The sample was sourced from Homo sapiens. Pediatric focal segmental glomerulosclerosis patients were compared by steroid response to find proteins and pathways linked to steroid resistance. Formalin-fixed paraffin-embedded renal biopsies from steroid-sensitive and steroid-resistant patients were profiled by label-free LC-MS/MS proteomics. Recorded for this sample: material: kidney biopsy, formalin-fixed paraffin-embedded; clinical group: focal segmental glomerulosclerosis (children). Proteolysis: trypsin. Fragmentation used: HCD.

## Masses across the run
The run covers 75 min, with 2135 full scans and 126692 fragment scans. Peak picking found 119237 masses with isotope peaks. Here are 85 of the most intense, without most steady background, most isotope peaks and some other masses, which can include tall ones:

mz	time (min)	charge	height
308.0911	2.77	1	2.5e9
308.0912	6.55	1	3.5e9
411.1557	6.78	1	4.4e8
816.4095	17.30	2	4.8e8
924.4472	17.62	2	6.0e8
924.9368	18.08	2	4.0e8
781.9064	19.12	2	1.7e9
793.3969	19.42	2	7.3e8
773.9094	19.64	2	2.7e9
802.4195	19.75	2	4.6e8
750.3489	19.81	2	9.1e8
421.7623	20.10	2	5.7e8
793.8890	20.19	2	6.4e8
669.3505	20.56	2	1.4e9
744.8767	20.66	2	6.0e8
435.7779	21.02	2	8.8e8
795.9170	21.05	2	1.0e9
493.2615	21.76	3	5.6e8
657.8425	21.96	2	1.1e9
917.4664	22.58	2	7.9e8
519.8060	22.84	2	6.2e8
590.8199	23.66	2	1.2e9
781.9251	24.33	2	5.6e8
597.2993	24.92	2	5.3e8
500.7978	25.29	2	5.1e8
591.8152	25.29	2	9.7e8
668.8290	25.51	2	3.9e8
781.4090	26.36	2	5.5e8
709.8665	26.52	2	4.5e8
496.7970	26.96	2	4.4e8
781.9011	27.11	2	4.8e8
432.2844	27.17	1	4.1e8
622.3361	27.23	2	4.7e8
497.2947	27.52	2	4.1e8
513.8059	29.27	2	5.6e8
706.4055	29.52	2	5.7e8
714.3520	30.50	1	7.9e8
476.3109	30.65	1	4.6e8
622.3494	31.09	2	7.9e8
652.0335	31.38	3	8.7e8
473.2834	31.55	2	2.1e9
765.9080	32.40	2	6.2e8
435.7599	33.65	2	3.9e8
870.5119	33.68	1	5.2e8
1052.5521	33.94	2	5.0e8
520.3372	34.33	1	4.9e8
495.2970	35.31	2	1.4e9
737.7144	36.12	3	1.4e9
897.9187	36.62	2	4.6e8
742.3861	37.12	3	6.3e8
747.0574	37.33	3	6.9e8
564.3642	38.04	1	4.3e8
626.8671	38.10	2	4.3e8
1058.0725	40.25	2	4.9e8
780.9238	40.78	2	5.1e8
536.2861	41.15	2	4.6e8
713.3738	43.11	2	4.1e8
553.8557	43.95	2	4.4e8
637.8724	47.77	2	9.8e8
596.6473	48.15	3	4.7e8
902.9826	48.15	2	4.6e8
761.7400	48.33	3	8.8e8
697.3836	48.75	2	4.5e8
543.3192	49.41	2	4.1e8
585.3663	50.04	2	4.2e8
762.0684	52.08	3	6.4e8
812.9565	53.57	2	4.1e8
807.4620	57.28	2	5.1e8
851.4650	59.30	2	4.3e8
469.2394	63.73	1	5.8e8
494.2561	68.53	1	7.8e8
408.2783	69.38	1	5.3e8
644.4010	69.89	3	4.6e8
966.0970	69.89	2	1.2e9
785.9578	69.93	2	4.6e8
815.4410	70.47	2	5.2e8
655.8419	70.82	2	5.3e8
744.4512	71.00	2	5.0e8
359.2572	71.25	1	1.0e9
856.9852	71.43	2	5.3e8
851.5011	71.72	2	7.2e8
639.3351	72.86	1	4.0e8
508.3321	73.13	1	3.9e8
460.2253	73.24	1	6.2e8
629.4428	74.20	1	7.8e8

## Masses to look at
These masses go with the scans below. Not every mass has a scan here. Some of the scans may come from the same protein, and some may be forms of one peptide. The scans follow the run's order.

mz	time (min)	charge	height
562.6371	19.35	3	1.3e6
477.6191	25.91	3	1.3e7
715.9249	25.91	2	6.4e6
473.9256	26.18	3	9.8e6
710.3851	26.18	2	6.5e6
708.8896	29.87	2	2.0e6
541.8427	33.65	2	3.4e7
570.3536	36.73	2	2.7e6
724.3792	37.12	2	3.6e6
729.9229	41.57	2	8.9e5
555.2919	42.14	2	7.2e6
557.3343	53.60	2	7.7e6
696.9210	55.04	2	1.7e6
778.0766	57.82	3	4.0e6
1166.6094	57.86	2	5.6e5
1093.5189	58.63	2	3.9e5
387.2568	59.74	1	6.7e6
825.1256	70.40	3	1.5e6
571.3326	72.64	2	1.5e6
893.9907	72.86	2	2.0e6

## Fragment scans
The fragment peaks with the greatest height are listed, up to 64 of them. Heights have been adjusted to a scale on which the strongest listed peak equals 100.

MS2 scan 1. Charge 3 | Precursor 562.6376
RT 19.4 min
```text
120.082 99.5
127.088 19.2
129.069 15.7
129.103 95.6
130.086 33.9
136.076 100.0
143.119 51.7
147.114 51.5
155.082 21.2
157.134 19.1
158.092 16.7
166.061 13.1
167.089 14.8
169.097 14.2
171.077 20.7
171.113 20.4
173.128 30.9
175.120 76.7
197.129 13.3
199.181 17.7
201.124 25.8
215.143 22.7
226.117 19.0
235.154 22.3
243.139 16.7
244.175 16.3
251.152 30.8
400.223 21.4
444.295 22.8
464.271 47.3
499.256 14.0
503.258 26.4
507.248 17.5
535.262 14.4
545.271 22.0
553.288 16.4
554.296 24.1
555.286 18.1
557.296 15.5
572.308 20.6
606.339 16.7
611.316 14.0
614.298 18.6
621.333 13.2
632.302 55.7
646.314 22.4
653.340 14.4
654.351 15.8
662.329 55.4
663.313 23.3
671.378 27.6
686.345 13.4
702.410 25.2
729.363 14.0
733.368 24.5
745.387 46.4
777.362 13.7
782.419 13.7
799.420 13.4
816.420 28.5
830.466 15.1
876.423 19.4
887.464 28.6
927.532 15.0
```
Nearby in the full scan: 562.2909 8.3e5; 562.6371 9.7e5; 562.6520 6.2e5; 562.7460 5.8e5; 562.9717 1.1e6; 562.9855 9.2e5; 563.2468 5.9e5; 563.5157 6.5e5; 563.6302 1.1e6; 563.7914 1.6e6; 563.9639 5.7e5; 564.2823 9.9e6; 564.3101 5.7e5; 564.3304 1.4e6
Proposed peptides:
1. QK(+14.02)AETVQAALEEAQR (65%)
2. QKAE(+14.02)TVQAALEEAQR (25%)
The fragments leave the site open.
From: Laminin subunit beta-2 (LAMB2, P55268)
Fragment ions, assuming the first:
```text
120.082 99.5 ?
127.088 19.2 b2-H2O^2
129.069 15.7 ?
129.103 95.6 ?
130.086 33.9 ?
136.076 100.0 ?
143.119 51.7 ?
147.114 51.5 ?
155.082 21.2 ?
157.134 19.1 ?
158.092 16.7 y1-NH3
166.061 13.1 ?
167.089 14.8 ?
169.097 14.2 ?
171.077 20.7 ?
171.113 20.4 ?
173.128 30.9 ?
175.120 76.7 y1
197.129 13.3 ?
199.181 17.7 ?
201.124 25.8 ?
215.143 22.7 ?
226.117 19.0 ?
235.154 22.3 ?
243.139 16.7 ?
244.175 16.3 ?
251.152 30.8 ?
400.223 21.4 b7^2
444.295 22.8 ?
464.271 47.3 ?
499.256 14.0 y9-H2O^2
503.258 26.4 y4
507.248 17.5 ?
535.262 14.4 ?
545.271 22.0 ?
553.288 16.4 ?
554.296 24.1 b5-H2O
555.286 18.1 b5-NH3
557.296 15.5 ?
572.308 20.6 b5
606.339 16.7 ?
611.316 14.0 ?
614.298 18.6 y5-H2O
621.333 13.2 ?
632.302 55.7 y5
646.314 22.4 ?
653.340 14.4 ?
654.351 15.8 b6-NH3
662.329 55.4 ?
663.313 23.3 ?
671.378 27.6 b6
686.345 13.4 ?
702.410 25.2 ?
729.363 14.0 ?
733.368 24.5 ?
745.387 46.4 y6
777.362 13.7 ?
782.419 13.7 b7-NH3
799.420 13.4 ?
816.420 28.5 y7
830.466 15.1 ?
876.423 19.4 ?
887.464 28.6 y8
927.532 15.0 ?
```

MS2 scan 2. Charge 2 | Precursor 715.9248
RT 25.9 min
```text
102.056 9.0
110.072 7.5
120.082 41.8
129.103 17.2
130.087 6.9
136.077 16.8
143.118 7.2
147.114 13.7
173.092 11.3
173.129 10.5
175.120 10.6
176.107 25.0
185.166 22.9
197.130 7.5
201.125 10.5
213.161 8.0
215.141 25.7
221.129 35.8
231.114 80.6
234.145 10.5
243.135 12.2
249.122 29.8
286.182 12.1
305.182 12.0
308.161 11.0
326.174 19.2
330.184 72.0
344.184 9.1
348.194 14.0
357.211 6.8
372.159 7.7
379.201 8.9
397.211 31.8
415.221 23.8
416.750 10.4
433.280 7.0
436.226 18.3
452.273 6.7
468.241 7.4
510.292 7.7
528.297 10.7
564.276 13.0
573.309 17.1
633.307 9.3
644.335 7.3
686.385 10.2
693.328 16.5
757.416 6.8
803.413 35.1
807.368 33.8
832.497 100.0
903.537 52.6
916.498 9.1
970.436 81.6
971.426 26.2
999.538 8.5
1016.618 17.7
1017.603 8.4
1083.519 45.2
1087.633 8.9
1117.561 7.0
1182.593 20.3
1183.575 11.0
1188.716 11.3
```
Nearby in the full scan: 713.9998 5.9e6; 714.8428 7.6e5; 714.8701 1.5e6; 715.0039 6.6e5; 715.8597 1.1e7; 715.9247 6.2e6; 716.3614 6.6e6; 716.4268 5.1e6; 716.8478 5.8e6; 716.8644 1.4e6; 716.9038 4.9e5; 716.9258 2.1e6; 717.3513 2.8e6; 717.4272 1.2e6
Proposed peptides:
1. EITALAPSIM(+15.99)KIK (99%)
From: Putative beta-actin-like protein 3 (POTEKP, Q9BYX7)
Fragment ions:
```text
102.056 9.0 a1
110.072 7.5 ?
120.082 41.8 ?
129.103 17.2 y1-H2O
130.087 6.9 y1-NH3
136.077 16.8 ?
143.118 7.2 ?
147.114 13.7 y1
173.092 11.3 ?
173.129 10.5 ?
175.120 10.6 ?
176.107 25.0 ?
185.166 22.9 ?
197.130 7.5 ?
201.125 10.5 ?
213.161 8.0 ?
215.141 25.7 a2
221.129 35.8 ?
231.114 80.6 ?
234.145 10.5 ?
243.135 12.2 b2
249.122 29.8 ?
286.182 12.1 ?
305.182 12.0 ?
308.161 11.0 ?
326.174 19.2 b3-H2O
330.184 72.0 ?
344.184 9.1 b3
348.194 14.0 ?
357.211 6.8 ?
372.159 7.7 ?
379.201 8.9 ?
397.211 31.8 b4-H2O
415.221 23.8 b4
416.750 10.4 y7^2
433.280 7.0 ?
436.226 18.3 ?
452.273 6.7 y8^2
468.241 7.4 ?
510.292 7.7 b5-H2O
528.297 10.7 b5
564.276 13.0 ?
573.309 17.1 PSIM(+15.99)K internal
633.307 9.3 ?
644.335 7.3 ?
686.385 10.2 ?
693.328 16.5 ?
757.416 6.8 ?
803.413 35.1 ?
807.368 33.8 ?
832.497 100.0 y7
903.537 52.6 y8
916.498 9.1 ?
970.436 81.6 ?
971.426 26.2 ?
999.538 8.5 ?
1016.618 17.7 y9
1017.603 8.4 ?
1083.519 45.2 ?
1087.633 8.9 y10
1117.561 7.0 ?
1182.593 20.3 ?
1183.575 11.0 ?
1188.716 11.3 y11
```

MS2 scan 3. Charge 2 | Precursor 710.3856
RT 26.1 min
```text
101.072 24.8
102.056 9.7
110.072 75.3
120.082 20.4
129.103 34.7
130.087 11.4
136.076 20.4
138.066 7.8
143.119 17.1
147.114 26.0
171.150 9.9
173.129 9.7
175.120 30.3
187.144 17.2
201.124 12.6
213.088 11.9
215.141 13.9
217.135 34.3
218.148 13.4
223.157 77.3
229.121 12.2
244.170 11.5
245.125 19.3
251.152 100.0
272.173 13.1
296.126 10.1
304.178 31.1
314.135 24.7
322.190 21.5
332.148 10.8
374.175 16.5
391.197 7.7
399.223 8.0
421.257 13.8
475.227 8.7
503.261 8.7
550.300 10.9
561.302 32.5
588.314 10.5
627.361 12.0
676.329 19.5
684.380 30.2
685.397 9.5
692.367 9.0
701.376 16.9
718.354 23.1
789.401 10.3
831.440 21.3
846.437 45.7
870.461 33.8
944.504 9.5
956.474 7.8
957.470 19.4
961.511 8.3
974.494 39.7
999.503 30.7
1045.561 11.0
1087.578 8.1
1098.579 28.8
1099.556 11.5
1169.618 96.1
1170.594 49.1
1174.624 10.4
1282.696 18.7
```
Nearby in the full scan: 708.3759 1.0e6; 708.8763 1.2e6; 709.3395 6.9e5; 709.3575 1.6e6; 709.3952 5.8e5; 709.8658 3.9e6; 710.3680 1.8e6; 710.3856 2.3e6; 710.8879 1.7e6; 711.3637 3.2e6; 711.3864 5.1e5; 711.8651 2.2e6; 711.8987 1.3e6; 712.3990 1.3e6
Proposed peptides:
1. HLAVEWGPQNIR (99%)
From: Peroxisomal 2,4-dienoyl-CoA reductase [(3E)-enoyl-CoA-producing] (DECR2, Q9NUI1)
Fragment ions:
```text
101.072 24.8 Q immonium
102.056 9.7 E immonium
110.072 75.3 H immonium
120.082 20.4 ?
129.103 34.7 ?
130.087 11.4 ?
136.076 20.4 ?
138.066 7.8 ?
143.119 17.1 ?
147.114 26.0 ?
171.150 9.9 ?
173.129 9.7 ?
175.120 30.3 y1
187.144 17.2 ?
201.124 12.6 VE-CO internal
213.088 11.9 ?
215.141 13.9 ?
217.135 34.3 ?
218.148 13.4 ?
223.157 77.3 a2
229.121 12.2 VE internal
244.170 11.5 ?
245.125 19.3 ?
251.152 100.0 b2
272.173 13.1 ?
296.126 10.1 ?
304.178 31.1 b3-H2O
314.135 24.7 ?
322.190 21.5 b3
332.148 10.8 ?
374.175 16.5 ?
391.197 7.7 ?
399.223 8.0 ?
421.257 13.8 b4
475.227 8.7 ?
503.261 8.7 ?
550.300 10.9 b5
561.302 32.5 ?
588.314 10.5 ?
627.361 12.0 y5
676.329 19.5 ?
684.380 30.2 y6
685.397 9.5 ?
692.367 9.0 ?
701.376 16.9 parent-H2O^2
718.354 23.1 ?
789.401 10.3 ?
831.440 21.3 ?
846.437 45.7 ?
870.461 33.8 y7
944.504 9.5 ?
956.474 7.8 ?
957.470 19.4 ?
961.511 8.3 ?
974.494 39.7 ?
999.503 30.7 y8
1045.561 11.0 ?
1087.578 8.1 ?
1098.579 28.8 y9
1099.556 11.5 ?
1169.618 96.1 y10
1170.594 49.1 ?
1174.624 10.4 ?
1282.696 18.7 y11
```
Probable second peptide in the scan: ETTIQGLDGLSER (2+), giving 332.148 b3, 391.197 y3, 561.302 y5, 676.329 y6, 846.437 y8, 974.494 y9, 1087.578 y10

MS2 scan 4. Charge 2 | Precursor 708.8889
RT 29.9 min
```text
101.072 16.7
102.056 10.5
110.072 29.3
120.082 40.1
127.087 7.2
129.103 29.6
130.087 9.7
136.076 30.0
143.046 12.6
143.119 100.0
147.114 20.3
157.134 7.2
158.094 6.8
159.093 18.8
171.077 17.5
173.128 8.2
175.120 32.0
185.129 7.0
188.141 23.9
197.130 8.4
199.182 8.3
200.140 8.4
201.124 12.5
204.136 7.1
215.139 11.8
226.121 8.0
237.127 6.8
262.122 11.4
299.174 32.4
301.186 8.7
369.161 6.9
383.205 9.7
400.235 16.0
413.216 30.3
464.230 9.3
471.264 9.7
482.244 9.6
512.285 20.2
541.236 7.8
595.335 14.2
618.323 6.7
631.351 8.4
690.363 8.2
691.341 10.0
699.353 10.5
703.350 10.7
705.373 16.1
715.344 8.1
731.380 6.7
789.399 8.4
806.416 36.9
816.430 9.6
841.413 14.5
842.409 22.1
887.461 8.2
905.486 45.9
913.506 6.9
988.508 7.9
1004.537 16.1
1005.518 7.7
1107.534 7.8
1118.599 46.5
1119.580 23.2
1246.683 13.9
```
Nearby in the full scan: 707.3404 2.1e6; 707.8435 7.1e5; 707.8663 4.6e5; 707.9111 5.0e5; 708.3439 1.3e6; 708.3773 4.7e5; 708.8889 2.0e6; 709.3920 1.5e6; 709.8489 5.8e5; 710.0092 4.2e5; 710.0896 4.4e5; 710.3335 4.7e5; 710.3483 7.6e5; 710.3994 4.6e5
Proposed peptides:
1. (+57.02)-IQNVVTSFAPQR (70%)
From: Laminin subunit beta-2 (LAMB2, P55268), if the peptide is right
Fragment ions:
```text
101.072 16.7 Q immonium
102.056 10.5 ?
110.072 29.3 ?
120.082 40.1 F immonium
127.087 7.2 ?
129.103 29.6 ?
130.087 9.7 ?
136.076 30.0 ?
143.046 12.6 ?
143.119 100.0 a1
147.114 20.3 ?
157.134 7.2 ?
158.094 6.8 y1-NH3
159.093 18.8 ?
171.077 17.5 ?
173.128 8.2 VT-CO internal
175.120 32.0 y1
185.129 7.0 ?
188.141 23.9 ?
197.130 8.4 ?
199.182 8.3 ?
200.140 8.4 ?
201.124 12.5 VT internal
204.136 7.1 ?
215.139 11.8 ?
226.121 8.0 PQ internal
237.127 6.8 ?
262.122 11.4 ?
299.174 32.4 b2
301.186 8.7 ?
369.161 6.9 ?
383.205 9.7 y3-NH3
400.235 16.0 y3
413.216 30.3 b3
464.230 9.3 ?
471.264 9.7 y4
482.244 9.6 ?
512.285 20.2 b4
541.236 7.8 ?
595.335 14.2 ?
618.323 6.7 ?
631.351 8.4 ?
690.363 8.2 ?
691.341 10.0 ?
699.353 10.5 ?
703.350 10.7 ?
705.373 16.1 y6
715.344 8.1 ?
731.380 6.7 ?
789.399 8.4 y7-NH3
806.416 36.9 y7
816.430 9.6 ?
841.413 14.5 ?
842.409 22.1 ?
887.461 8.2 y8-H2O
905.486 45.9 y8
913.506 6.9 ?
988.508 7.9 ?
1004.537 16.1 y9
1005.518 7.7 ?
1107.534 7.8 ?
1118.599 46.5 y10
1119.580 23.2 ?
1246.683 13.9 ?
```

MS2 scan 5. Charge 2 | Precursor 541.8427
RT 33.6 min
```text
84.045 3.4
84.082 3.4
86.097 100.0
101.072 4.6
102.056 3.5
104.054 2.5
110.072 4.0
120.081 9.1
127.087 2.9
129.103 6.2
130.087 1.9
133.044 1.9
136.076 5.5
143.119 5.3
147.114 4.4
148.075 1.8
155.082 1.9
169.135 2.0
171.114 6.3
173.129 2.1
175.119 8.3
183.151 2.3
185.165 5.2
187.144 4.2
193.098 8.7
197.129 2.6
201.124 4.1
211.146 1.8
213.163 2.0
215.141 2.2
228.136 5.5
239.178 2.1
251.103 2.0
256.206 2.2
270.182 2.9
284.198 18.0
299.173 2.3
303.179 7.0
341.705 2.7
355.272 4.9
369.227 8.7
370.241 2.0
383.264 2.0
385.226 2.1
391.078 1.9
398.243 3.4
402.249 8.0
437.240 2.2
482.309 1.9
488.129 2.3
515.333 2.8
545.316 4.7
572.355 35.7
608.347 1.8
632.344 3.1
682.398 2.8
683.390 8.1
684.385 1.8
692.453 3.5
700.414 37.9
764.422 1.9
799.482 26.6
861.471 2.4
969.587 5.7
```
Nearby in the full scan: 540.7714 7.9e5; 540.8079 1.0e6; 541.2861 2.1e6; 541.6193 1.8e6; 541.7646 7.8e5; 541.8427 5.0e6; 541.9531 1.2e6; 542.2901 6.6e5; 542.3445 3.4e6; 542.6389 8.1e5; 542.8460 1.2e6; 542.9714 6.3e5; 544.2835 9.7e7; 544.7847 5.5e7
Proposed peptides:
1. LGIVQGIVGAR (99%)
From: Laminin subunit beta-2 (LAMB2, P55268)
Fragment ions:
```text
84.045 3.4 Q-NH3 immonium
84.082 3.4 ?
86.097 100.0 L/I immonium
101.072 4.6 Q immonium
102.056 3.5 ?
104.054 2.5 ?
110.072 4.0 ?
120.081 9.1 ?
127.087 2.9 ?
129.103 6.2 ?
130.087 1.9 ?
133.044 1.9 ?
136.076 5.5 ?
143.119 5.3 a2
147.114 4.4 ?
148.075 1.8 ?
155.082 1.9 ?
169.135 2.0 ?
171.114 6.3 b2
173.129 2.1 ?
175.119 8.3 y1
183.151 2.3 ?
185.165 5.2 IV-CO internal
187.144 4.2 ?
193.098 8.7 ?
197.129 2.6 ?
201.124 4.1 ?
211.146 1.8 ?
213.163 2.0 IV internal
215.141 2.2 ?
228.136 5.5 VQ internal
239.178 2.1 ?
251.103 2.0 ?
256.206 2.2 a3
270.182 2.9 GIV internal
284.198 18.0 b3
299.173 2.3 QGI internal
303.179 7.0 y3
341.705 2.7 ?
355.272 4.9 a4
369.227 8.7 ?
370.241 2.0 ?
383.264 2.0 b4
385.226 2.1 y4-NH3
391.078 1.9 ?
398.243 3.4 GIVQ internal
402.249 8.0 y4
437.240 2.2 ?
482.309 1.9 ?
488.129 2.3 ?
515.333 2.8 y5
545.316 4.7 ?
572.355 35.7 y6
608.347 1.8 ?
632.344 3.1 ?
682.398 2.8 ?
683.390 8.1 y7-NH3
684.385 1.8 ?
692.453 3.5 ?
700.414 37.9 y7
764.422 1.9 ?
799.482 26.6 y8
861.471 2.4 ?
969.587 5.7 y10
```

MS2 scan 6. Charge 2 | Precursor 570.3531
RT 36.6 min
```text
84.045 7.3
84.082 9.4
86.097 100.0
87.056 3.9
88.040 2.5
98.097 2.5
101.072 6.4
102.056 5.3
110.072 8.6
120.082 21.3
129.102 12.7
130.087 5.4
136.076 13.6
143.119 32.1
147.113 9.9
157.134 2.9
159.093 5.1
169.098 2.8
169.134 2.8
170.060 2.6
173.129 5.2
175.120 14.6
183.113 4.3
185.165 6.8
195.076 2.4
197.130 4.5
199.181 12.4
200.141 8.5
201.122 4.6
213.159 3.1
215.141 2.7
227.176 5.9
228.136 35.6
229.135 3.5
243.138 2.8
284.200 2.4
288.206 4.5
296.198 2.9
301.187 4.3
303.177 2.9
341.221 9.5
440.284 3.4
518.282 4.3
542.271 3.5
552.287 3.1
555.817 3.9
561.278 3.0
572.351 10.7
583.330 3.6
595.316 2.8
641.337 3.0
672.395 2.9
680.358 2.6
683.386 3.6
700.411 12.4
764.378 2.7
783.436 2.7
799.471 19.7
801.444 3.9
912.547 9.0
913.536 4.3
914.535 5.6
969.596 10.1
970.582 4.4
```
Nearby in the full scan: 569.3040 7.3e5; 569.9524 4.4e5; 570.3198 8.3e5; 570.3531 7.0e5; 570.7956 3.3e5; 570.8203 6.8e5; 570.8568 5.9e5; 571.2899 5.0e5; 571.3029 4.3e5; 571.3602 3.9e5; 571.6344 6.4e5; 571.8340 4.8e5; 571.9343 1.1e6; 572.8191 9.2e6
Relative to scan 5, the neutral mass is about 57.02 Da heavier. Recurring here: scan 5's y1, y3, y6, y7, y8 and y10. Moved by the same mass: that scan's b2 to 228.136, b3 to 341.221, b4 to 440.284.
Proposed peptides:
1. (+57.02)-LGIVQGIVGAR (85%)
From: Laminin subunit beta-2 (LAMB2, P55268)
Fragment ions:
```text
84.045 7.3 Q-NH3 immonium
84.082 9.4 ?
86.097 100.0 L/I immonium
87.056 3.9 ?
88.040 2.5 ?
98.097 2.5 ?
101.072 6.4 Q immonium
102.056 5.3 ?
110.072 8.6 ?
120.082 21.3 ?
129.102 12.7 ?
130.087 5.4 ?
136.076 13.6 ?
143.119 32.1 a1
147.113 9.9 ?
157.134 2.9 ?
159.093 5.1 ?
169.098 2.8 ?
169.134 2.8 ?
170.060 2.6 ?
173.129 5.2 ?
175.120 14.6 y1
183.113 4.3 ?
185.165 6.8 IV-CO internal
195.076 2.4 ?
197.130 4.5 ?
199.181 12.4 ?
200.141 8.5 a2
201.122 4.6 ?
213.159 3.1 IV internal
215.141 2.7 ?
227.176 5.9 ?
228.136 35.6 b2
229.135 3.5 ?
243.138 2.8 ?
284.200 2.4 ?
288.206 4.5 ?
296.198 2.9 ?
301.187 4.3 ?
303.177 2.9 y3
341.221 9.5 b3
440.284 3.4 b4
518.282 4.3 ?
542.271 3.5 ?
552.287 3.1 ?
555.817 3.9 ?
561.278 3.0 ?
572.351 10.7 y6
583.330 3.6 ?
595.316 2.8 ?
641.337 3.0 ?
672.395 2.9 ?
680.358 2.6 ?
683.386 3.6 y7-NH3
700.411 12.4 y7
764.378 2.7 ?
783.436 2.7 ?
799.471 19.7 y8
801.444 3.9 ?
912.547 9.0 y9
913.536 4.3 ?
914.535 5.6 ?
969.596 10.1 y10
970.582 4.4 ?
```

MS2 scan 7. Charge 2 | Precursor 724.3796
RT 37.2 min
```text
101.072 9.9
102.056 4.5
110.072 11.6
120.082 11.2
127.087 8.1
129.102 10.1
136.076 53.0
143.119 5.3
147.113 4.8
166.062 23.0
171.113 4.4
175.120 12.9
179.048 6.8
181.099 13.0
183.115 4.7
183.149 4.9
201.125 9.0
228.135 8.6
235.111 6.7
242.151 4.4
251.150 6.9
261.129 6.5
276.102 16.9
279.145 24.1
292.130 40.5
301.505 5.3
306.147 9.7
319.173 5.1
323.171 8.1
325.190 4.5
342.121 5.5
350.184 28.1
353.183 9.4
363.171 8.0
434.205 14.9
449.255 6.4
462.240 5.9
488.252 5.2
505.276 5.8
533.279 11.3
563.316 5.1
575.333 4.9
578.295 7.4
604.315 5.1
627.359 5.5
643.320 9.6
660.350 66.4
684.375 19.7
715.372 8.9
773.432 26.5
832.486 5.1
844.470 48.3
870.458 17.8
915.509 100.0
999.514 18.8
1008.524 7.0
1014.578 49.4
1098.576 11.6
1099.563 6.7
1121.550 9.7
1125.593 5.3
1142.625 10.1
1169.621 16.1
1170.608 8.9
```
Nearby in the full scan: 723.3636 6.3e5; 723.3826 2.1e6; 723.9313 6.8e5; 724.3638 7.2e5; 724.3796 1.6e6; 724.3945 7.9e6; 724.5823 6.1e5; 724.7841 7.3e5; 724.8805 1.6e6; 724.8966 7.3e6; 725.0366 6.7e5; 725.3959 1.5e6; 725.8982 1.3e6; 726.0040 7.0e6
Relative to scan 3, this peptide measures about 27.99 Da heavier. Shared peaks include scan 3's y1, y5, y6, y7, y8, y9 and y10. Moved by the same mass: that scan's b2 to 279.145, b3 to 350.184, b4 to 449.255, b5 to 578.295.
Proposed peptides:
1. (+27.99)-HLAVEWGPQNIR (85%)
From: Peroxisomal 2,4-dienoyl-CoA reductase [(3E)-enoyl-CoA-producing] (DECR2, Q9NUI1)
Fragment ions:
```text
101.072 9.9 Q immonium
102.056 4.5 E immonium
110.072 11.6 H immonium
120.082 11.2 ?
127.087 8.1 ?
129.102 10.1 ?
136.076 53.0 ?
143.119 5.3 ?
147.113 4.8 ?
166.062 23.0 b1
171.113 4.4 ?
175.120 12.9 y1
179.048 6.8 ?
181.099 13.0 ?
183.115 4.7 ?
183.149 4.9 ?
201.125 9.0 ?
228.135 8.6 ?
235.111 6.7 ?
242.151 4.4 ?
251.150 6.9 a2
261.129 6.5 ?
276.102 16.9 ?
279.145 24.1 b2
292.130 40.5 ?
301.505 5.3 ?
306.147 9.7 ?
319.173 5.1 ?
323.171 8.1 ?
325.190 4.5 ?
342.121 5.5 ?
350.184 28.1 b3
353.183 9.4 ?
363.171 8.0 ?
434.205 14.9 ?
449.255 6.4 b4
462.240 5.9 ?
488.252 5.2 ?
505.276 5.8 ?
533.279 11.3 ?
563.316 5.1 ?
575.333 4.9 ?
578.295 7.4 b5
604.315 5.1 ?
627.359 5.5 y5
643.320 9.6 ?
660.350 66.4 ?
684.375 19.7 y6
715.372 8.9 parent-H2O^2
773.432 26.5 ?
832.486 5.1 ?
844.470 48.3 ?
870.458 17.8 y7
915.509 100.0 ?
999.514 18.8 y8
1008.524 7.0 ?
1014.578 49.4 ?
1098.576 11.6 y9
1099.563 6.7 ?
1121.550 9.7 ?
1125.593 5.3 ?
1142.625 10.1 ?
1169.621 16.1 y10
1170.608 8.9 ?
```

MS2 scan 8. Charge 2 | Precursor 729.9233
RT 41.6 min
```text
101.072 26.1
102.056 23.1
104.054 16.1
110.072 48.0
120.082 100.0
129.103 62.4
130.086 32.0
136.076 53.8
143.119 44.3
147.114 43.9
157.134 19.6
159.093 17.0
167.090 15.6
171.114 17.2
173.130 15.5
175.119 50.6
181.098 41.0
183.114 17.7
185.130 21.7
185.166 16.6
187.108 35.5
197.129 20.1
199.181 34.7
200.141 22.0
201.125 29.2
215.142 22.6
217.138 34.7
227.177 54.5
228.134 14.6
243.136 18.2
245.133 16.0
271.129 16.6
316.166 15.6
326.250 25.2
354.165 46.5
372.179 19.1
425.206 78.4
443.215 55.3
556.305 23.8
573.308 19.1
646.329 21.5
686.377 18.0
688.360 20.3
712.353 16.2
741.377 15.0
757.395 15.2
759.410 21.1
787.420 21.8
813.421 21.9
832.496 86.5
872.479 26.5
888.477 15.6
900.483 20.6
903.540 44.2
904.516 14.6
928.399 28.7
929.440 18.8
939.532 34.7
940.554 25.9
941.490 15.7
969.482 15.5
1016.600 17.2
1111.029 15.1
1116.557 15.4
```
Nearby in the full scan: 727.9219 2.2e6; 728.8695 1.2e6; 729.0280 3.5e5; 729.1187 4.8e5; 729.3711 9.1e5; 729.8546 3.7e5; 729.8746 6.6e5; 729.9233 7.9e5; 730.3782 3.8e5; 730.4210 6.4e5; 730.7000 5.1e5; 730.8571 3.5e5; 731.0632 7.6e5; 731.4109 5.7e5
Relative to scan 2, the neutral mass is about 28.00 Da heavier. Recurring here: scan 2's y1, y7, y8 and y9. Moved by the same mass: that scan's b2 to 271.129, b3 to 372.179, b4 to 443.215, b5 to 556.305.
Proposed peptides:
1. (+27.99)-EITALAPSIM(+15.99)KIK (70%)
2. EIT(+27.99)ALAPSIM(+15.99)KIK (5%)
3. (+27.99)-EITALAP(+15.99)SIMKIK (5%)
The fragments leave the site open.
From: Putative beta-actin-like protein 3 (POTEKP, Q9BYX7), if the peptide is right
Fragment ions, assuming the first:
```text
101.072 26.1 ?
102.056 23.1 E immonium
104.054 16.1 M immonium
110.072 48.0 ?
120.082 100.0 ?
129.103 62.4 y1-H2O
130.086 32.0 y1-NH3
136.076 53.8 ?
143.119 44.3 ?
147.114 43.9 y1
157.134 19.6 ?
159.093 17.0 ?
167.090 15.6 ?
171.114 17.2 ?
173.130 15.5 ?
175.119 50.6 ?
181.098 41.0 ?
183.114 17.7 ?
185.130 21.7 ?
185.166 16.6 ?
187.108 35.5 ?
197.129 20.1 ?
199.181 34.7 ?
200.141 22.0 ?
201.125 29.2 ?
215.142 22.6 ?
217.138 34.7 ?
227.177 54.5 ?
228.134 14.6 ?
243.136 18.2 a2
245.133 16.0 ?
271.129 16.6 b2
316.166 15.6 ?
326.250 25.2 ?
354.165 46.5 b3-H2O
372.179 19.1 b3
425.206 78.4 b4-H2O
443.215 55.3 b4
556.305 23.8 b5
573.308 19.1 PSIM(+15.99)K internal
646.329 21.5 ?
686.377 18.0 ?
688.360 20.3 ?
712.353 16.2 ?
741.377 15.0 ?
757.395 15.2 ?
759.410 21.1 ?
787.420 21.8 ?
813.421 21.9 ?
832.496 86.5 y7
872.479 26.5 ?
888.477 15.6 ?
900.483 20.6 ?
903.540 44.2 y8
904.516 14.6 ?
928.399 28.7 ?
929.440 18.8 ?
939.532 34.7 ?
940.554 25.9 ?
941.490 15.7 ?
969.482 15.5 ?
1016.600 17.2 y9
1111.029 15.1 ?
1116.557 15.4 ?
```

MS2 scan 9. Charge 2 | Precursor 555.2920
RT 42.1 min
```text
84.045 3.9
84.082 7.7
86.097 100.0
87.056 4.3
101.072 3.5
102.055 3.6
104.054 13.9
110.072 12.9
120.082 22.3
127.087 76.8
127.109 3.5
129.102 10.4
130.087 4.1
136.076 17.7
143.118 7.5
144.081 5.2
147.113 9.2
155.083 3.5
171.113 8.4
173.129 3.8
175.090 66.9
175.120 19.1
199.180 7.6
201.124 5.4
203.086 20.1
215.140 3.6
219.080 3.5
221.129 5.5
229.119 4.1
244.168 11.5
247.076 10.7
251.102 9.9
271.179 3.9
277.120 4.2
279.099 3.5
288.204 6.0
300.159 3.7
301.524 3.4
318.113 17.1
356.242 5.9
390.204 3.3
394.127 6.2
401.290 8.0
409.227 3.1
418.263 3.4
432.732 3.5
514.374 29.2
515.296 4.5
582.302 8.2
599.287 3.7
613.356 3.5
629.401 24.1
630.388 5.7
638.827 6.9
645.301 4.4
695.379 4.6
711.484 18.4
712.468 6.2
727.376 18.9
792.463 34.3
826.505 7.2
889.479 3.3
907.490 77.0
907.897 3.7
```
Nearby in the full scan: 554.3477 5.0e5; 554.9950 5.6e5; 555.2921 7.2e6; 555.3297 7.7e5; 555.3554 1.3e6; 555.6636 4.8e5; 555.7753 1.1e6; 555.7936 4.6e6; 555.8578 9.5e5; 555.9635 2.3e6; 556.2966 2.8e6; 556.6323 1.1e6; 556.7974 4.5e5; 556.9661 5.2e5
Proposed peptides:
1. AMDYDLLLR (99%)
From: Laminin subunit beta-2 (LAMB2, P55268)
Fragment ions:
```text
84.045 3.9 ?
84.082 7.7 ?
86.097 100.0 L/I immonium
87.056 4.3 ?
101.072 3.5 ?
102.055 3.6 ?
104.054 13.9 M immonium
110.072 12.9 ?
120.082 22.3 ?
127.087 76.8 ?
127.109 3.5 ?
129.102 10.4 ?
130.087 4.1 ?
136.076 17.7 Y immonium
143.118 7.5 ?
144.081 5.2 ?
147.113 9.2 ?
155.083 3.5 ?
171.113 8.4 ?
173.129 3.8 ?
175.090 66.9 a2
175.120 19.1 y1
199.180 7.6 ?
201.124 5.4 DL-CO internal
203.086 20.1 b2
215.140 3.6 ?
219.080 3.5 MD-CO internal
221.129 5.5 ?
229.119 4.1 DL internal
244.168 11.5 ?
247.076 10.7 MD internal
251.102 9.9 DY-CO internal
271.179 3.9 y2-NH3
277.120 4.2 ?
279.099 3.5 DY internal
288.204 6.0 y2
300.159 3.7 ?
301.524 3.4 ?
318.113 17.1 b3
356.242 5.9 ?
390.204 3.3 ?
394.127 6.2 DYD internal
401.290 8.0 y3
409.227 3.1 ?
418.263 3.4 ?
432.732 3.5 ?
514.374 29.2 y4
515.296 4.5 ?
582.302 8.2 ?
599.287 3.7 ?
613.356 3.5 ?
629.401 24.1 y5
630.388 5.7 ?
638.827 6.9 ?
645.301 4.4 ?
695.379 4.6 ?
711.484 18.4 ?
712.468 6.2 ?
727.376 18.9 ?
792.463 34.3 y6
826.505 7.2 ?
889.479 3.3 y7-H2O
907.490 77.0 y7
907.897 3.7 ?
```

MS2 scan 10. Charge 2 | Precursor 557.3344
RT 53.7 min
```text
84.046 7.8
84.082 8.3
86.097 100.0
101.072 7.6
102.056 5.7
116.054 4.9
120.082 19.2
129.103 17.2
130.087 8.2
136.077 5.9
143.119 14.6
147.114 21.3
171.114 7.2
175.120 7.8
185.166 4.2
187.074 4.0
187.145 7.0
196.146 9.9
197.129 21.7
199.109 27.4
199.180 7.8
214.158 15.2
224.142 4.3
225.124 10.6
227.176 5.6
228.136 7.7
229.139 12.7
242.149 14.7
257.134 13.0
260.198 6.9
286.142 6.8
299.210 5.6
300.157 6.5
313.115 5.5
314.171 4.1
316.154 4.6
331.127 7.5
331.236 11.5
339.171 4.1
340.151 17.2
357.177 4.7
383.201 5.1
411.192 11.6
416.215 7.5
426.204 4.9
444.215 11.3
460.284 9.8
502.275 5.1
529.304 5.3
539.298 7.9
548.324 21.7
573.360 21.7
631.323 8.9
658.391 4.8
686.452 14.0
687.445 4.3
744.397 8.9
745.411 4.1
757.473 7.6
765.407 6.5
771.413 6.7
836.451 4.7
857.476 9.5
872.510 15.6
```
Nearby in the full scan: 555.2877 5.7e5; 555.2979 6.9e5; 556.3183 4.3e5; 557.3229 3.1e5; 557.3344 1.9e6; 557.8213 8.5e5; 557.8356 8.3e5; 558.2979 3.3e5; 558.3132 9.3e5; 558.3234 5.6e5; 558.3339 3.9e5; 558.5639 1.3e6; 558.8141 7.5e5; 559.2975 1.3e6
Proposed peptides:
1. QLDALLEALK (99%)
From: Laminin subunit beta-2 (LAMB2, P55268)
Fragment ions:
```text
84.046 7.8 E-H2O immonium
84.082 8.3 K-NH3 immonium
86.097 100.0 L/I immonium
101.072 7.6 a1
102.056 5.7 E immonium
116.054 4.9 ?
120.082 19.2 ?
129.103 17.2 y1-H2O
130.087 8.2 y1-NH3
136.077 5.9 ?
143.119 14.6 ?
147.114 21.3 y1
171.114 7.2 ?
175.120 7.8 ?
185.166 4.2 ?
187.074 4.0 DA internal
187.145 7.0 ?
196.146 9.9 ?
197.129 21.7 ?
199.109 27.4 ?
199.180 7.8 LL-CO internal
214.158 15.2 a2
224.142 4.3 b2-H2O
225.124 10.6 b2-NH3
227.176 5.6 LL internal
228.136 7.7 ?
229.139 12.7 ?
242.149 14.7 b2
257.134 13.0 ?
260.198 6.9 y2
286.142 6.8 ?
299.210 5.6 ?
300.157 6.5 LDA internal
313.115 5.5 ?
314.171 4.1 LEA internal
316.154 4.6 ?
331.127 7.5 ?
331.236 11.5 y3
339.171 4.1 b3-H2O
340.151 17.2 b3-NH3
357.177 4.7 b3
383.201 5.1 ?
411.192 11.6 b4-NH3
416.215 7.5 ?
426.204 4.9 ?
444.215 11.3 ?
460.284 9.8 y4
502.275 5.1 ?
529.304 5.3 ?
539.298 7.9 ?
548.324 21.7 parent-H2O^2
573.360 21.7 y5
631.323 8.9 ?
658.391 4.8 ?
686.452 14.0 y6
687.445 4.3 ?
744.397 8.9 ?
745.411 4.1 ?
757.473 7.6 y7
765.407 6.5 b7-H2O
771.413 6.7 ?
836.451 4.7 b8-H2O
857.476 9.5 ?
872.510 15.6 y8
```

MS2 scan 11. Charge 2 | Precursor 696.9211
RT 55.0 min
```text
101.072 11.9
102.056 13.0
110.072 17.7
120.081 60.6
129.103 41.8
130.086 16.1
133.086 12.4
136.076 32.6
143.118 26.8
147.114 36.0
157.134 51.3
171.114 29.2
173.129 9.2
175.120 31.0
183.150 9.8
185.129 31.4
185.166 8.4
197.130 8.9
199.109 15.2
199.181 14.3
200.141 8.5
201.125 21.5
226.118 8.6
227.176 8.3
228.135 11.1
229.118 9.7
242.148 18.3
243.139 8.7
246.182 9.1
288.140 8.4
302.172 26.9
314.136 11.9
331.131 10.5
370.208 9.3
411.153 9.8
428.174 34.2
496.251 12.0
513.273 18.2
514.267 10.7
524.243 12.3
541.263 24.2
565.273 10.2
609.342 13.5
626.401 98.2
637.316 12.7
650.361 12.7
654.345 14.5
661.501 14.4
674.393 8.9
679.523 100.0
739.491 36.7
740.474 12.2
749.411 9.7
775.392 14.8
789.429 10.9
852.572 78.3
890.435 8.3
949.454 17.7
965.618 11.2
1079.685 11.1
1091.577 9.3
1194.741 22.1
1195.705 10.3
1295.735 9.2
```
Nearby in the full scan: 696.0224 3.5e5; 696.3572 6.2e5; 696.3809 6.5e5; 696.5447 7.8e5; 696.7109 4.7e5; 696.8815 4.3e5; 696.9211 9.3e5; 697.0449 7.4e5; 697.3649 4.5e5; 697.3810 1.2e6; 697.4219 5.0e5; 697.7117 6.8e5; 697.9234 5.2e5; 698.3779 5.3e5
Proposed peptides:
1. PTDNILIPQLIR (99%)
From: Translocation protein SEC63 homolog (SEC63, Q9UGP8)
Fragment ions:
```text
101.072 11.9 Q immonium
102.056 13.0 ?
110.072 17.7 ?
120.081 60.6 ?
129.103 41.8 ?
130.086 16.1 ?
133.086 12.4 ?
136.076 32.6 ?
143.118 26.8 ?
147.114 36.0 ?
157.134 51.3 ?
171.114 29.2 a2
173.129 9.2 ?
175.120 31.0 y1
183.150 9.8 ?
185.129 31.4 ?
185.166 8.4 ?
197.130 8.9 ?
199.109 15.2 b2
199.181 14.3 ?
200.141 8.5 ?
201.125 21.5 ?
226.118 8.6 ?
227.176 8.3 ?
228.135 11.1 ?
229.118 9.7 ?
242.148 18.3 ?
243.139 8.7 ?
246.182 9.1 ?
288.140 8.4 ?
302.172 26.9 ?
314.136 11.9 b3
331.131 10.5 ?
370.208 9.3 ?
411.153 9.8 b4-NH3
428.174 34.2 b4
496.251 12.0 ?
513.273 18.2 a5
514.267 10.7 ?
524.243 12.3 b5-NH3
541.263 24.2 b5
565.273 10.2 ?
609.342 13.5 ?
626.401 98.2 y5
637.316 12.7 b6-NH3
650.361 12.7 ?
654.345 14.5 b6
661.501 14.4 ?
674.393 8.9 ?
679.523 100.0 ?
739.491 36.7 y6
740.474 12.2 ?
749.411 9.7 ?
775.392 14.8 ?
789.429 10.9 ?
852.572 78.3 y7
890.435 8.3 ?
949.454 17.7 ?
965.618 11.2 ?
1079.685 11.1 y9
1091.577 9.3 ?
1194.741 22.1 y10
1195.705 10.3 ?
1295.735 9.2 ?
```

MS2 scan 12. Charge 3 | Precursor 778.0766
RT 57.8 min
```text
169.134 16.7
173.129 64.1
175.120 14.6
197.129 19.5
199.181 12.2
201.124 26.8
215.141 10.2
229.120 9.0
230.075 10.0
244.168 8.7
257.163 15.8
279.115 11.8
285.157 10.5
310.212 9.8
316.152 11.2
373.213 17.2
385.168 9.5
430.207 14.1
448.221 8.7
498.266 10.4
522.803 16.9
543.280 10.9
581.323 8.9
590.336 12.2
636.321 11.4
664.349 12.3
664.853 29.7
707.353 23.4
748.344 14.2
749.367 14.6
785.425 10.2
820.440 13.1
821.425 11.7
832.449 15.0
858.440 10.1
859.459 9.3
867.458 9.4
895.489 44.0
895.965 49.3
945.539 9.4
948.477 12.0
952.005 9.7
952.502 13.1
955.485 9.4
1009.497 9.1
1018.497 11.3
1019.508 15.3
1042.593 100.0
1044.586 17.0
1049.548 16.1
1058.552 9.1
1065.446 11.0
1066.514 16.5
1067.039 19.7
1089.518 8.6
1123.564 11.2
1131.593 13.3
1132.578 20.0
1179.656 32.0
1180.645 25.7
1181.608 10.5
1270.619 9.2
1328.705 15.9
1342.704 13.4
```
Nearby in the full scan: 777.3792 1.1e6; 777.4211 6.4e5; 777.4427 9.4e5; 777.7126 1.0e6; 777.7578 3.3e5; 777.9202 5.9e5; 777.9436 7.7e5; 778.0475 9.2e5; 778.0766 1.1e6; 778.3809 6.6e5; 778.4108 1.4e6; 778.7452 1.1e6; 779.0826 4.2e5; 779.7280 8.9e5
Proposed peptides:
1. SLDNLGYNLYHPLGSELASIR (99%)
From: Plasmalemma vesicle-associated protein (PLVAP, Q9BX97)
Fragment ions:
```text
169.134 16.7 ?
173.129 64.1 a2
175.120 14.6 y1
197.129 19.5 ?
199.181 12.2 ?
201.124 26.8 b2
215.141 10.2 ?
229.120 9.0 ?
230.075 10.0 ?
244.168 8.7 ?
257.163 15.8 ?
279.115 11.8 ?
285.157 10.5 NLG internal
310.212 9.8 ?
316.152 11.2 b3
373.213 17.2 ?
385.168 9.5 ?
430.207 14.1 ?
448.221 8.7 NLGY internal
498.266 10.4 ?
522.803 16.9 ?
543.280 10.9 b5
581.323 8.9 y11-H2O^2
590.336 12.2 y11^2
636.321 11.4 ?
664.349 12.3 ?
664.853 29.7 ?
707.353 23.4 ?
748.344 14.2 ?
749.367 14.6 ?
785.425 10.2 y14^2
820.440 13.1 ?
821.425 11.7 ?
832.449 15.0 y8
858.440 10.1 y15-NH3^2
859.459 9.3 ?
867.458 9.4 ?
895.489 44.0 ?
895.965 49.3 ?
945.539 9.4 y9
948.477 12.0 ?
952.005 9.7 y17^2
952.502 13.1 y17^2+i
955.485 9.4 ?
1009.497 9.1 ?
1018.497 11.3 ?
1019.508 15.3 ?
1042.593 100.0 y10
1044.586 17.0 ?
1049.548 16.1 ?
1058.552 9.1 ?
1065.446 11.0 ?
1066.514 16.5 ?
1067.039 19.7 ?
1089.518 8.6 ?
1123.564 11.2 ?
1131.593 13.3 ?
1132.578 20.0 ?
1179.656 32.0 y11
1180.645 25.7 ?
1181.608 10.5 ?
1270.619 9.2 ?
1328.705 15.9 ?
1342.704 13.4 y12
```

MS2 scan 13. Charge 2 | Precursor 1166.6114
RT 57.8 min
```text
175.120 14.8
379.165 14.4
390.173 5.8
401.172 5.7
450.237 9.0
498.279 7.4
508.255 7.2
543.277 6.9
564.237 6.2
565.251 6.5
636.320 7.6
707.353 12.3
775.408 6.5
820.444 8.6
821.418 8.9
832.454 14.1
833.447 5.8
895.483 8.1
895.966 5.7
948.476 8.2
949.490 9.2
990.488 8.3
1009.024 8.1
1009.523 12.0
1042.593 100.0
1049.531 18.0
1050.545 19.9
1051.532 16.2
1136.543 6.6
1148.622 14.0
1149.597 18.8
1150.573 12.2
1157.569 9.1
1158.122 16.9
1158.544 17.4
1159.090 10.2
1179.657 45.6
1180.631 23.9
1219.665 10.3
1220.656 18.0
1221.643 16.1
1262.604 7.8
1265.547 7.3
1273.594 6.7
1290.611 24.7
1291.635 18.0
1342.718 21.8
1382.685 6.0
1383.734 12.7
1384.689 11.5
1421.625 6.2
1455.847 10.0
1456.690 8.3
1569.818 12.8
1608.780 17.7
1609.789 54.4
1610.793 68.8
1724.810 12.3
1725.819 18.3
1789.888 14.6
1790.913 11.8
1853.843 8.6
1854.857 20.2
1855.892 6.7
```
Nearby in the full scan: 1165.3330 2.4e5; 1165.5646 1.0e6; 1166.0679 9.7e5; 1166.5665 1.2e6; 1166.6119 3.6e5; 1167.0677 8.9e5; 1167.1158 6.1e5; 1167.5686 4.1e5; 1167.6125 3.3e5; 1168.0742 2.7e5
The same neutral mass as scan 12, at another charge and at about the same time. Recurring here: scan 12's b5, y1, y8, y10, y11 and y12.
Proposed peptides:
1. SLDNLGYNLYHPLGSELASIR (90%)
From: Plasmalemma vesicle-associated protein (PLVAP, Q9BX97)
Fragment ions:
```text
175.120 14.8 y1
379.165 14.4 ?
390.173 5.8 ?
401.172 5.7 ?
450.237 9.0 ?
498.279 7.4 ?
508.255 7.2 ?
543.277 6.9 b5
564.237 6.2 ?
565.251 6.5 ?
636.320 7.6 ?
707.353 12.3 ?
775.408 6.5 ?
820.444 8.6 ?
821.418 8.9 ?
832.454 14.1 y8
833.447 5.8 ?
895.483 8.1 ?
895.966 5.7 ?
948.476 8.2 ?
949.490 9.2 ?
990.488 8.3 b9
1009.024 8.1 y18^2
1009.523 12.0 y18^2+i
1042.593 100.0 y10
1049.531 18.0 ?
1050.545 19.9 ?
1051.532 16.2 ?
1136.543 6.6 b10-NH3
1148.622 14.0 ?
1149.597 18.8 ?
1150.573 12.2 ?
1157.569 9.1 ?
1158.122 16.9 ?
1158.544 17.4 ?
1159.090 10.2 ?
1179.657 45.6 y11
1180.631 23.9 ?
1219.665 10.3 ?
1220.656 18.0 ?
1221.643 16.1 ?
1262.604 7.8 ?
1265.547 7.3 ?
1273.594 6.7 b11-NH3
1290.611 24.7 b11
1291.635 18.0 ?
1342.718 21.8 y12
1382.685 6.0 ?
1383.734 12.7 ?
1384.689 11.5 ?
1421.625 6.2 ?
1455.847 10.0 ?
1456.690 8.3 ?
1569.818 12.8 y14
1608.780 17.7 ?
1609.789 54.4 ?
1610.793 68.8 ?
1724.810 12.3 ?
1725.819 18.3 ?
1789.888 14.6 y16
1790.913 11.8 ?
1853.843 8.6 ?
1854.857 20.2 ?
1855.892 6.7 ?
```

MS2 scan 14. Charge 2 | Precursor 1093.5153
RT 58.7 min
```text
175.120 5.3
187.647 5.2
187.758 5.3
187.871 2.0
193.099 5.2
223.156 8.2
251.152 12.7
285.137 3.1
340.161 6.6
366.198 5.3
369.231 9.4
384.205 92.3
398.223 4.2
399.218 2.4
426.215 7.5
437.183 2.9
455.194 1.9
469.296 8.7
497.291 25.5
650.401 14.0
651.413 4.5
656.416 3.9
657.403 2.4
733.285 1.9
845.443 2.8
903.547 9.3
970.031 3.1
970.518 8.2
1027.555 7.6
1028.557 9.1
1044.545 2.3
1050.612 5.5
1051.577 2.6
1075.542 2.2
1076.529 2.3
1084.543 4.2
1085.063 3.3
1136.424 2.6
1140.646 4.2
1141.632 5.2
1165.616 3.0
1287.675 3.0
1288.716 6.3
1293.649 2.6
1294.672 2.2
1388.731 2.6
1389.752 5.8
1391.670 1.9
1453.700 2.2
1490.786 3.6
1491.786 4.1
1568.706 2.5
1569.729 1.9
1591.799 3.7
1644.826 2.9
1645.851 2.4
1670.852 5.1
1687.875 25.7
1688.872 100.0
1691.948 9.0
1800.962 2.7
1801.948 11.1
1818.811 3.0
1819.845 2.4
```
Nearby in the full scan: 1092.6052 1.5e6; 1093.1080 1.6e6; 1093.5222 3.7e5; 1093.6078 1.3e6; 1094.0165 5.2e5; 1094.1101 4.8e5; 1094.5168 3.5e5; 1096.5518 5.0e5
Proposed peptides:
1. (+57.02)-YFSYDC(+57.02)GADFPGVPLAPPR (40%)
From: Laminin subunit beta-2 (LAMB2, P55268), if the peptide is right
Fragment ions:
```text
175.120 5.3 y1
187.647 5.2 ?
187.758 5.3 ?
187.871 2.0 ?
193.099 5.2 a1
223.156 8.2 ?
251.152 12.7 ?
285.137 3.1 ?
340.161 6.6 a2
366.198 5.3 ?
369.231 9.4 y3
384.205 92.3 ?
398.223 4.2 ?
399.218 2.4 ?
426.215 7.5 ?
437.183 2.9 b3-H2O
455.194 1.9 b3
469.296 8.7 ?
497.291 25.5 ?
650.401 14.0 y6
651.413 4.5 ?
656.416 3.9 ?
657.403 2.4 ?
733.285 1.9 b5
845.443 2.8 ?
903.547 9.3 y9
970.031 3.1 ?
970.518 8.2 ?
1027.555 7.6 ?
1028.557 9.1 ?
1044.545 2.3 ?
1050.612 5.5 y10
1051.577 2.6 ?
1075.542 2.2 ?
1076.529 2.3 ?
1084.543 4.2 ?
1085.063 3.3 ?
1136.424 2.6 ?
1140.646 4.2 ?
1141.632 5.2 ?
1165.616 3.0 y11
1287.675 3.0 ?
1288.716 6.3 ?
1293.649 2.6 ?
1294.672 2.2 ?
1388.731 2.6 ?
1389.752 5.8 ?
1391.670 1.9 ?
1453.700 2.2 ?
1490.786 3.6 ?
1491.786 4.1 ?
1568.706 2.5 ?
1569.729 1.9 ?
1591.799 3.7 ?
1644.826 2.9 ?
1645.851 2.4 ?
1670.852 5.1 ?
1687.875 25.7 ?
1688.872 100.0 ?
1691.948 9.0 ?
1800.962 2.7 ?
1801.948 11.1 ?
1818.811 3.0 ?
1819.845 2.4 ?
```

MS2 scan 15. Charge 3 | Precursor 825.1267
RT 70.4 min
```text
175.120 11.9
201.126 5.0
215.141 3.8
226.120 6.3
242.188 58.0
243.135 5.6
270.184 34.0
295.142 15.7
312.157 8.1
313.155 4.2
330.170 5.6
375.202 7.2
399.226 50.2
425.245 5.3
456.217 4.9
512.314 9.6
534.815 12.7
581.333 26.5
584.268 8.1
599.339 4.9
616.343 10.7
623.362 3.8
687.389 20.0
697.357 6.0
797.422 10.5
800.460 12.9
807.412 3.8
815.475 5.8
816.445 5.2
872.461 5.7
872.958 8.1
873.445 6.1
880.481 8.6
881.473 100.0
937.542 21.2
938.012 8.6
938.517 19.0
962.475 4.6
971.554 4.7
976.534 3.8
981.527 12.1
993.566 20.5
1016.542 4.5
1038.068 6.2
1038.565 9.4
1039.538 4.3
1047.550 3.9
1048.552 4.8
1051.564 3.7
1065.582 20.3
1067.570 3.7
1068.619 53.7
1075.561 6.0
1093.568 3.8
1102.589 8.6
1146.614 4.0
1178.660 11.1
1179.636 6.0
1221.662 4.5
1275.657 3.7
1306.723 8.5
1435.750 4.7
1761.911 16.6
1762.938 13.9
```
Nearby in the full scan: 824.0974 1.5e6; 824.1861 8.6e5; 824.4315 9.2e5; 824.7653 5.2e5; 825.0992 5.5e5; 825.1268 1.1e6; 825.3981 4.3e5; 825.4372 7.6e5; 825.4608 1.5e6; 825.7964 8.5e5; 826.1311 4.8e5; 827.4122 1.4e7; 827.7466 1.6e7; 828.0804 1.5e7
Proposed peptides:
1. (+57.02)-VLELSIPASAEQIQHLAGAIAER (70%)
From: Laminin subunit beta-2 (LAMB2, P55268), if the peptide is right
Fragment ions:
```text
175.120 11.9 y1
201.126 5.0 ?
215.141 3.8 LE-CO internal
226.120 6.3 ?
242.188 58.0 a2
243.135 5.6 LE internal
270.184 34.0 b2
295.142 15.7 ?
312.157 8.1 ?
313.155 4.2 ?
330.170 5.6 ?
375.202 7.2 y3
399.226 50.2 b3
425.245 5.3 ?
456.217 4.9 ?
512.314 9.6 b4
534.815 12.7 ?
581.333 26.5 b5-H2O
584.268 8.1 PASAEQ internal
599.339 4.9 b5
616.343 10.7 y6
623.362 3.8 ?
687.389 20.0 y7
697.357 6.0 ?
797.422 10.5 y15^2
800.460 12.9 y8
807.412 3.8 ?
815.475 5.8 ?
816.445 5.2 ?
872.461 5.7 y17-H2O^2
872.958 8.1 y17-NH3^2
873.445 6.1 ?
880.481 8.6 ?
881.473 100.0 y17^2
937.542 21.2 ?
938.012 8.6 y18^2
938.517 19.0 y18^2+i
962.475 4.6 ?
971.554 4.7 ?
976.534 3.8 ?
981.527 12.1 y19^2
993.566 20.5 ?
1016.542 4.5 ?
1038.068 6.2 y20^2
1038.565 9.4 b10
1039.538 4.3 ?
1047.550 3.9 y10-H2O
1048.552 4.8 y10-NH3
1051.564 3.7 ?
1065.582 20.3 y10
1067.570 3.7 ?
1068.619 53.7 ?
1075.561 6.0 ?
1093.568 3.8 y21-H2O^2
1102.589 8.6 y21^2
1146.614 4.0 ?
1178.660 11.1 y11
1179.636 6.0 ?
1221.662 4.5 ?
1275.657 3.7 ?
1306.723 8.5 y12
1435.750 4.7 y13
1761.911 16.6 y17
1762.938 13.9 ?
```

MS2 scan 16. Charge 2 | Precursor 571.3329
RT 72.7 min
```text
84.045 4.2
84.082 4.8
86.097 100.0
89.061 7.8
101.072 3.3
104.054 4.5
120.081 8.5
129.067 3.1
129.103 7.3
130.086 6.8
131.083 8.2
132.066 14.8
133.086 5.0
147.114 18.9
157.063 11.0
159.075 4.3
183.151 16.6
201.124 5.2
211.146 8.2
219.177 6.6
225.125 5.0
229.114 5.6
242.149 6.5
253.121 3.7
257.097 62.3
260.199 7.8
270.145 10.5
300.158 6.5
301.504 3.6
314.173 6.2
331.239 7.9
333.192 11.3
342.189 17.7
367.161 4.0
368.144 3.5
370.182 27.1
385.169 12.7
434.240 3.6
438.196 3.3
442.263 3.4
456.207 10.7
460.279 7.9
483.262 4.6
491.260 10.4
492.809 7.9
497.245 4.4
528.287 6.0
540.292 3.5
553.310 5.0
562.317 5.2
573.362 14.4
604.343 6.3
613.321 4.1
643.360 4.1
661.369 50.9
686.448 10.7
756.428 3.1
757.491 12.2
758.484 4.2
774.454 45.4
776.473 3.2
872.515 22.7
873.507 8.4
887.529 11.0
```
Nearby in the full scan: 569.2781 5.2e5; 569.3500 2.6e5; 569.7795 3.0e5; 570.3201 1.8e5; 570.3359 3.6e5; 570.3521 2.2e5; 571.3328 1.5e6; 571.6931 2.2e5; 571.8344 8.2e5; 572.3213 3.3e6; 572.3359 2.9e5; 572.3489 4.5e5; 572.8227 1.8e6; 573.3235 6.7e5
Relative to scan 10, the neutral mass is about 28.00 Da heavier. Shared peaks include scan 10's y1, y2, y3, y4, y5, y6, y7 and y8. Moved by the same mass: that scan's b2 to 270.145, b3 to 385.169.
Proposed peptides:
1. (+27.99)-QLDALLEALK (85%)
From: Laminin subunit beta-2 (LAMB2, P55268)
Fragment ions:
```text
84.045 4.2 E-H2O immonium
84.082 4.8 K-NH3 immonium
86.097 100.0 L/I immonium
89.061 7.8 ?
101.072 3.3 Q immonium
104.054 4.5 ?
120.081 8.5 ?
129.067 3.1 a1
129.103 7.3 y1-H2O
130.086 6.8 y1-NH3
131.083 8.2 ?
132.066 14.8 ?
133.086 5.0 ?
147.114 18.9 y1
157.063 11.0 b1
159.075 4.3 ?
183.151 16.6 ?
201.124 5.2 ?
211.146 8.2 ?
219.177 6.6 ?
225.125 5.0 ?
229.114 5.6 ?
242.149 6.5 a2
253.121 3.7 b2-NH3
257.097 62.3 ?
260.199 7.8 y2
270.145 10.5 b2
300.158 6.5 LDA internal
301.504 3.6 ?
314.173 6.2 LEA internal
331.239 7.9 y3
333.192 11.3 ?
342.189 17.7 ?
367.161 4.0 b3-H2O
368.144 3.5 b3-NH3
370.182 27.1 ?
385.169 12.7 b3
434.240 3.6 ?
438.196 3.3 b4-H2O
442.263 3.4 y4-H2O
456.207 10.7 b4
460.279 7.9 y4
483.262 4.6 ?
491.260 10.4 ?
492.809 7.9 ?
497.245 4.4 ?
528.287 6.0 ?
540.292 3.5 ?
553.310 5.0 ?
562.317 5.2 parent-H2O^2
573.362 14.4 y5
604.343 6.3 ?
613.321 4.1 ?
643.360 4.1 ?
661.369 50.9 ?
686.448 10.7 y6
756.428 3.1 ?
757.491 12.2 y7
758.484 4.2 ?
774.454 45.4 ?
776.473 3.2 ?
872.515 22.7 y8
873.507 8.4 ?
887.529 11.0 ?
```

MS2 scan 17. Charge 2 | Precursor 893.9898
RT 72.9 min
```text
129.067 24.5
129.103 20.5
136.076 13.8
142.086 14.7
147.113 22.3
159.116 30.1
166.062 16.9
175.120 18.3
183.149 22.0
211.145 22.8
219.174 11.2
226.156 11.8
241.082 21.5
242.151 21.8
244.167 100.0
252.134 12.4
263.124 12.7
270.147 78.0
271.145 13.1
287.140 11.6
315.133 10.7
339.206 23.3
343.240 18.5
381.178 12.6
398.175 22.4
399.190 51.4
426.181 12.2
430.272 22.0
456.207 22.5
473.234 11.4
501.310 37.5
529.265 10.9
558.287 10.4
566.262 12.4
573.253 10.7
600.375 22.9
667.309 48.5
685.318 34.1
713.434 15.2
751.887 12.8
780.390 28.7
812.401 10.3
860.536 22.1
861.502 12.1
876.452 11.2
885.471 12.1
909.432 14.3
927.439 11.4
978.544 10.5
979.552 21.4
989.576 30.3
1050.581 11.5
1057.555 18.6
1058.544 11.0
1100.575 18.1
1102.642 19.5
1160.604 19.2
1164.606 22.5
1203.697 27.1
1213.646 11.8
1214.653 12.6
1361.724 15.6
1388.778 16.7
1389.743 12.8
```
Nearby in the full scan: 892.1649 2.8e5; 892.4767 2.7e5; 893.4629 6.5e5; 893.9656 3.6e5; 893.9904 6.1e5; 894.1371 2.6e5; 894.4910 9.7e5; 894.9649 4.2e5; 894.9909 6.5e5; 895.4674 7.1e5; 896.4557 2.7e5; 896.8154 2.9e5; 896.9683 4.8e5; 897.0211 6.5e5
Proposed peptides:
1. (+27.99)-LQEGQTLEFLVASVPK (85%)
From: Laminin subunit beta-2 (LAMB2, P55268)
Fragment ions:
```text
129.067 24.5 ?
129.103 20.5 y1-H2O
136.076 13.8 ?
142.086 14.7 b1
147.113 22.3 y1
159.116 30.1 ?
166.062 16.9 ?
175.120 18.3 ?
183.149 22.0 ?
211.145 22.8 ?
219.174 11.2 ?
226.156 11.8 y2-H2O
241.082 21.5 ?
242.151 21.8 a2
244.167 100.0 y2
252.134 12.4 b2-H2O
263.124 12.7 ?
270.147 78.0 b2
271.145 13.1 ?
287.140 11.6 ?
315.133 10.7 QEG internal
339.206 23.3 ?
343.240 18.5 y3
381.178 12.6 b3-H2O
398.175 22.4 ?
399.190 51.4 b3
426.181 12.2 ?
430.272 22.0 y4
456.207 22.5 b4
473.234 11.4 ?
501.310 37.5 y5
529.265 10.9 ?
558.287 10.4 ?
566.262 12.4 b5-H2O
573.253 10.7 ?
600.375 22.9 y6
667.309 48.5 b6-H2O
685.318 34.1 b6
713.434 15.2 ?
751.887 12.8 ?
780.390 28.7 b7-H2O
812.401 10.3 ?
860.536 22.1 y8
861.502 12.1 ?
876.452 11.2 ?
885.471 12.1 parent-NH3^2
909.432 14.3 b8-H2O
927.439 11.4 b8
978.544 10.5 ?
979.552 21.4 ?
989.576 30.3 y9
1050.581 11.5 ?
1057.555 18.6 ?
1058.544 11.0 ?
1100.575 18.1 ?
1102.642 19.5 y10
1160.604 19.2 ?
1164.606 22.5 ?
1203.697 27.1 y11
1213.646 11.8 ?
1214.653 12.6 ?
1361.724 15.6 ?
1388.778 16.7 y13
1389.743 12.8 ?
```

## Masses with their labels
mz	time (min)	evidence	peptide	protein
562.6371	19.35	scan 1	QK(+14.02)AETVQAALEEAQR (site uncertain)	LAMB2
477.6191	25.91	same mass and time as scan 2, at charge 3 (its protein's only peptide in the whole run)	EITALAPSIM(+15.99)KIK	POTEKP (rests on one peptide)
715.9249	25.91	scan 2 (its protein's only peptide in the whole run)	EITALAPSIM(+15.99)KIK	POTEKP (rests on one peptide)
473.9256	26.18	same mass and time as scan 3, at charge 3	HLAVEWGPQNIR	DECR2
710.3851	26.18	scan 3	HLAVEWGPQNIR	DECR2
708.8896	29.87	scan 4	(+57.02)-IQNVVTSFAPQR (uncertain)	LAMB2, if the peptide is right
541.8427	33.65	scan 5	LGIVQGIVGAR	LAMB2
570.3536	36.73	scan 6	(+57.02)-LGIVQGIVGAR	LAMB2
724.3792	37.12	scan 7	(+27.99)-HLAVEWGPQNIR	DECR2
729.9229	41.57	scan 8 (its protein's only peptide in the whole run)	(+27.99)-EITALAPSIM(+15.99)KIK (uncertain)	POTEKP, if the peptide is right (rests on one peptide)
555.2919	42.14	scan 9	AMDYDLLLR	LAMB2
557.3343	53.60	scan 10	QLDALLEALK	LAMB2
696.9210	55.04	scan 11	PTDNILIPQLIR	SEC63
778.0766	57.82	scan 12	SLDNLGYNLYHPLGSELASIR	PLVAP
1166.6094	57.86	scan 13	SLDNLGYNLYHPLGSELASIR	PLVAP
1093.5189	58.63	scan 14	(+57.02)-YFSYDC(+57.02)GADFPGVPLAPPR (only a guess)	LAMB2, if the peptide is right
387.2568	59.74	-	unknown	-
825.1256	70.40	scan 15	(+57.02)-VLELSIPASAEQIQHLAGAIAER (uncertain)	LAMB2, if the peptide is right
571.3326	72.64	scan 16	(+27.99)-QLDALLEALK	LAMB2
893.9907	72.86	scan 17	(+27.99)-LQEGQTLEFLVASVPK	LAMB2

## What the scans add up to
- Scans 1, 5, 6, 9, 10, 16 and 17: 5 peptides of Laminin subunit beta-2 (LAMB2, P55268). These scans cover residues 602-626, 1238-1248, 1602-1616 and 1662-1671 of its 1798 residues. Scans 4, 14 and 15 may belong here too.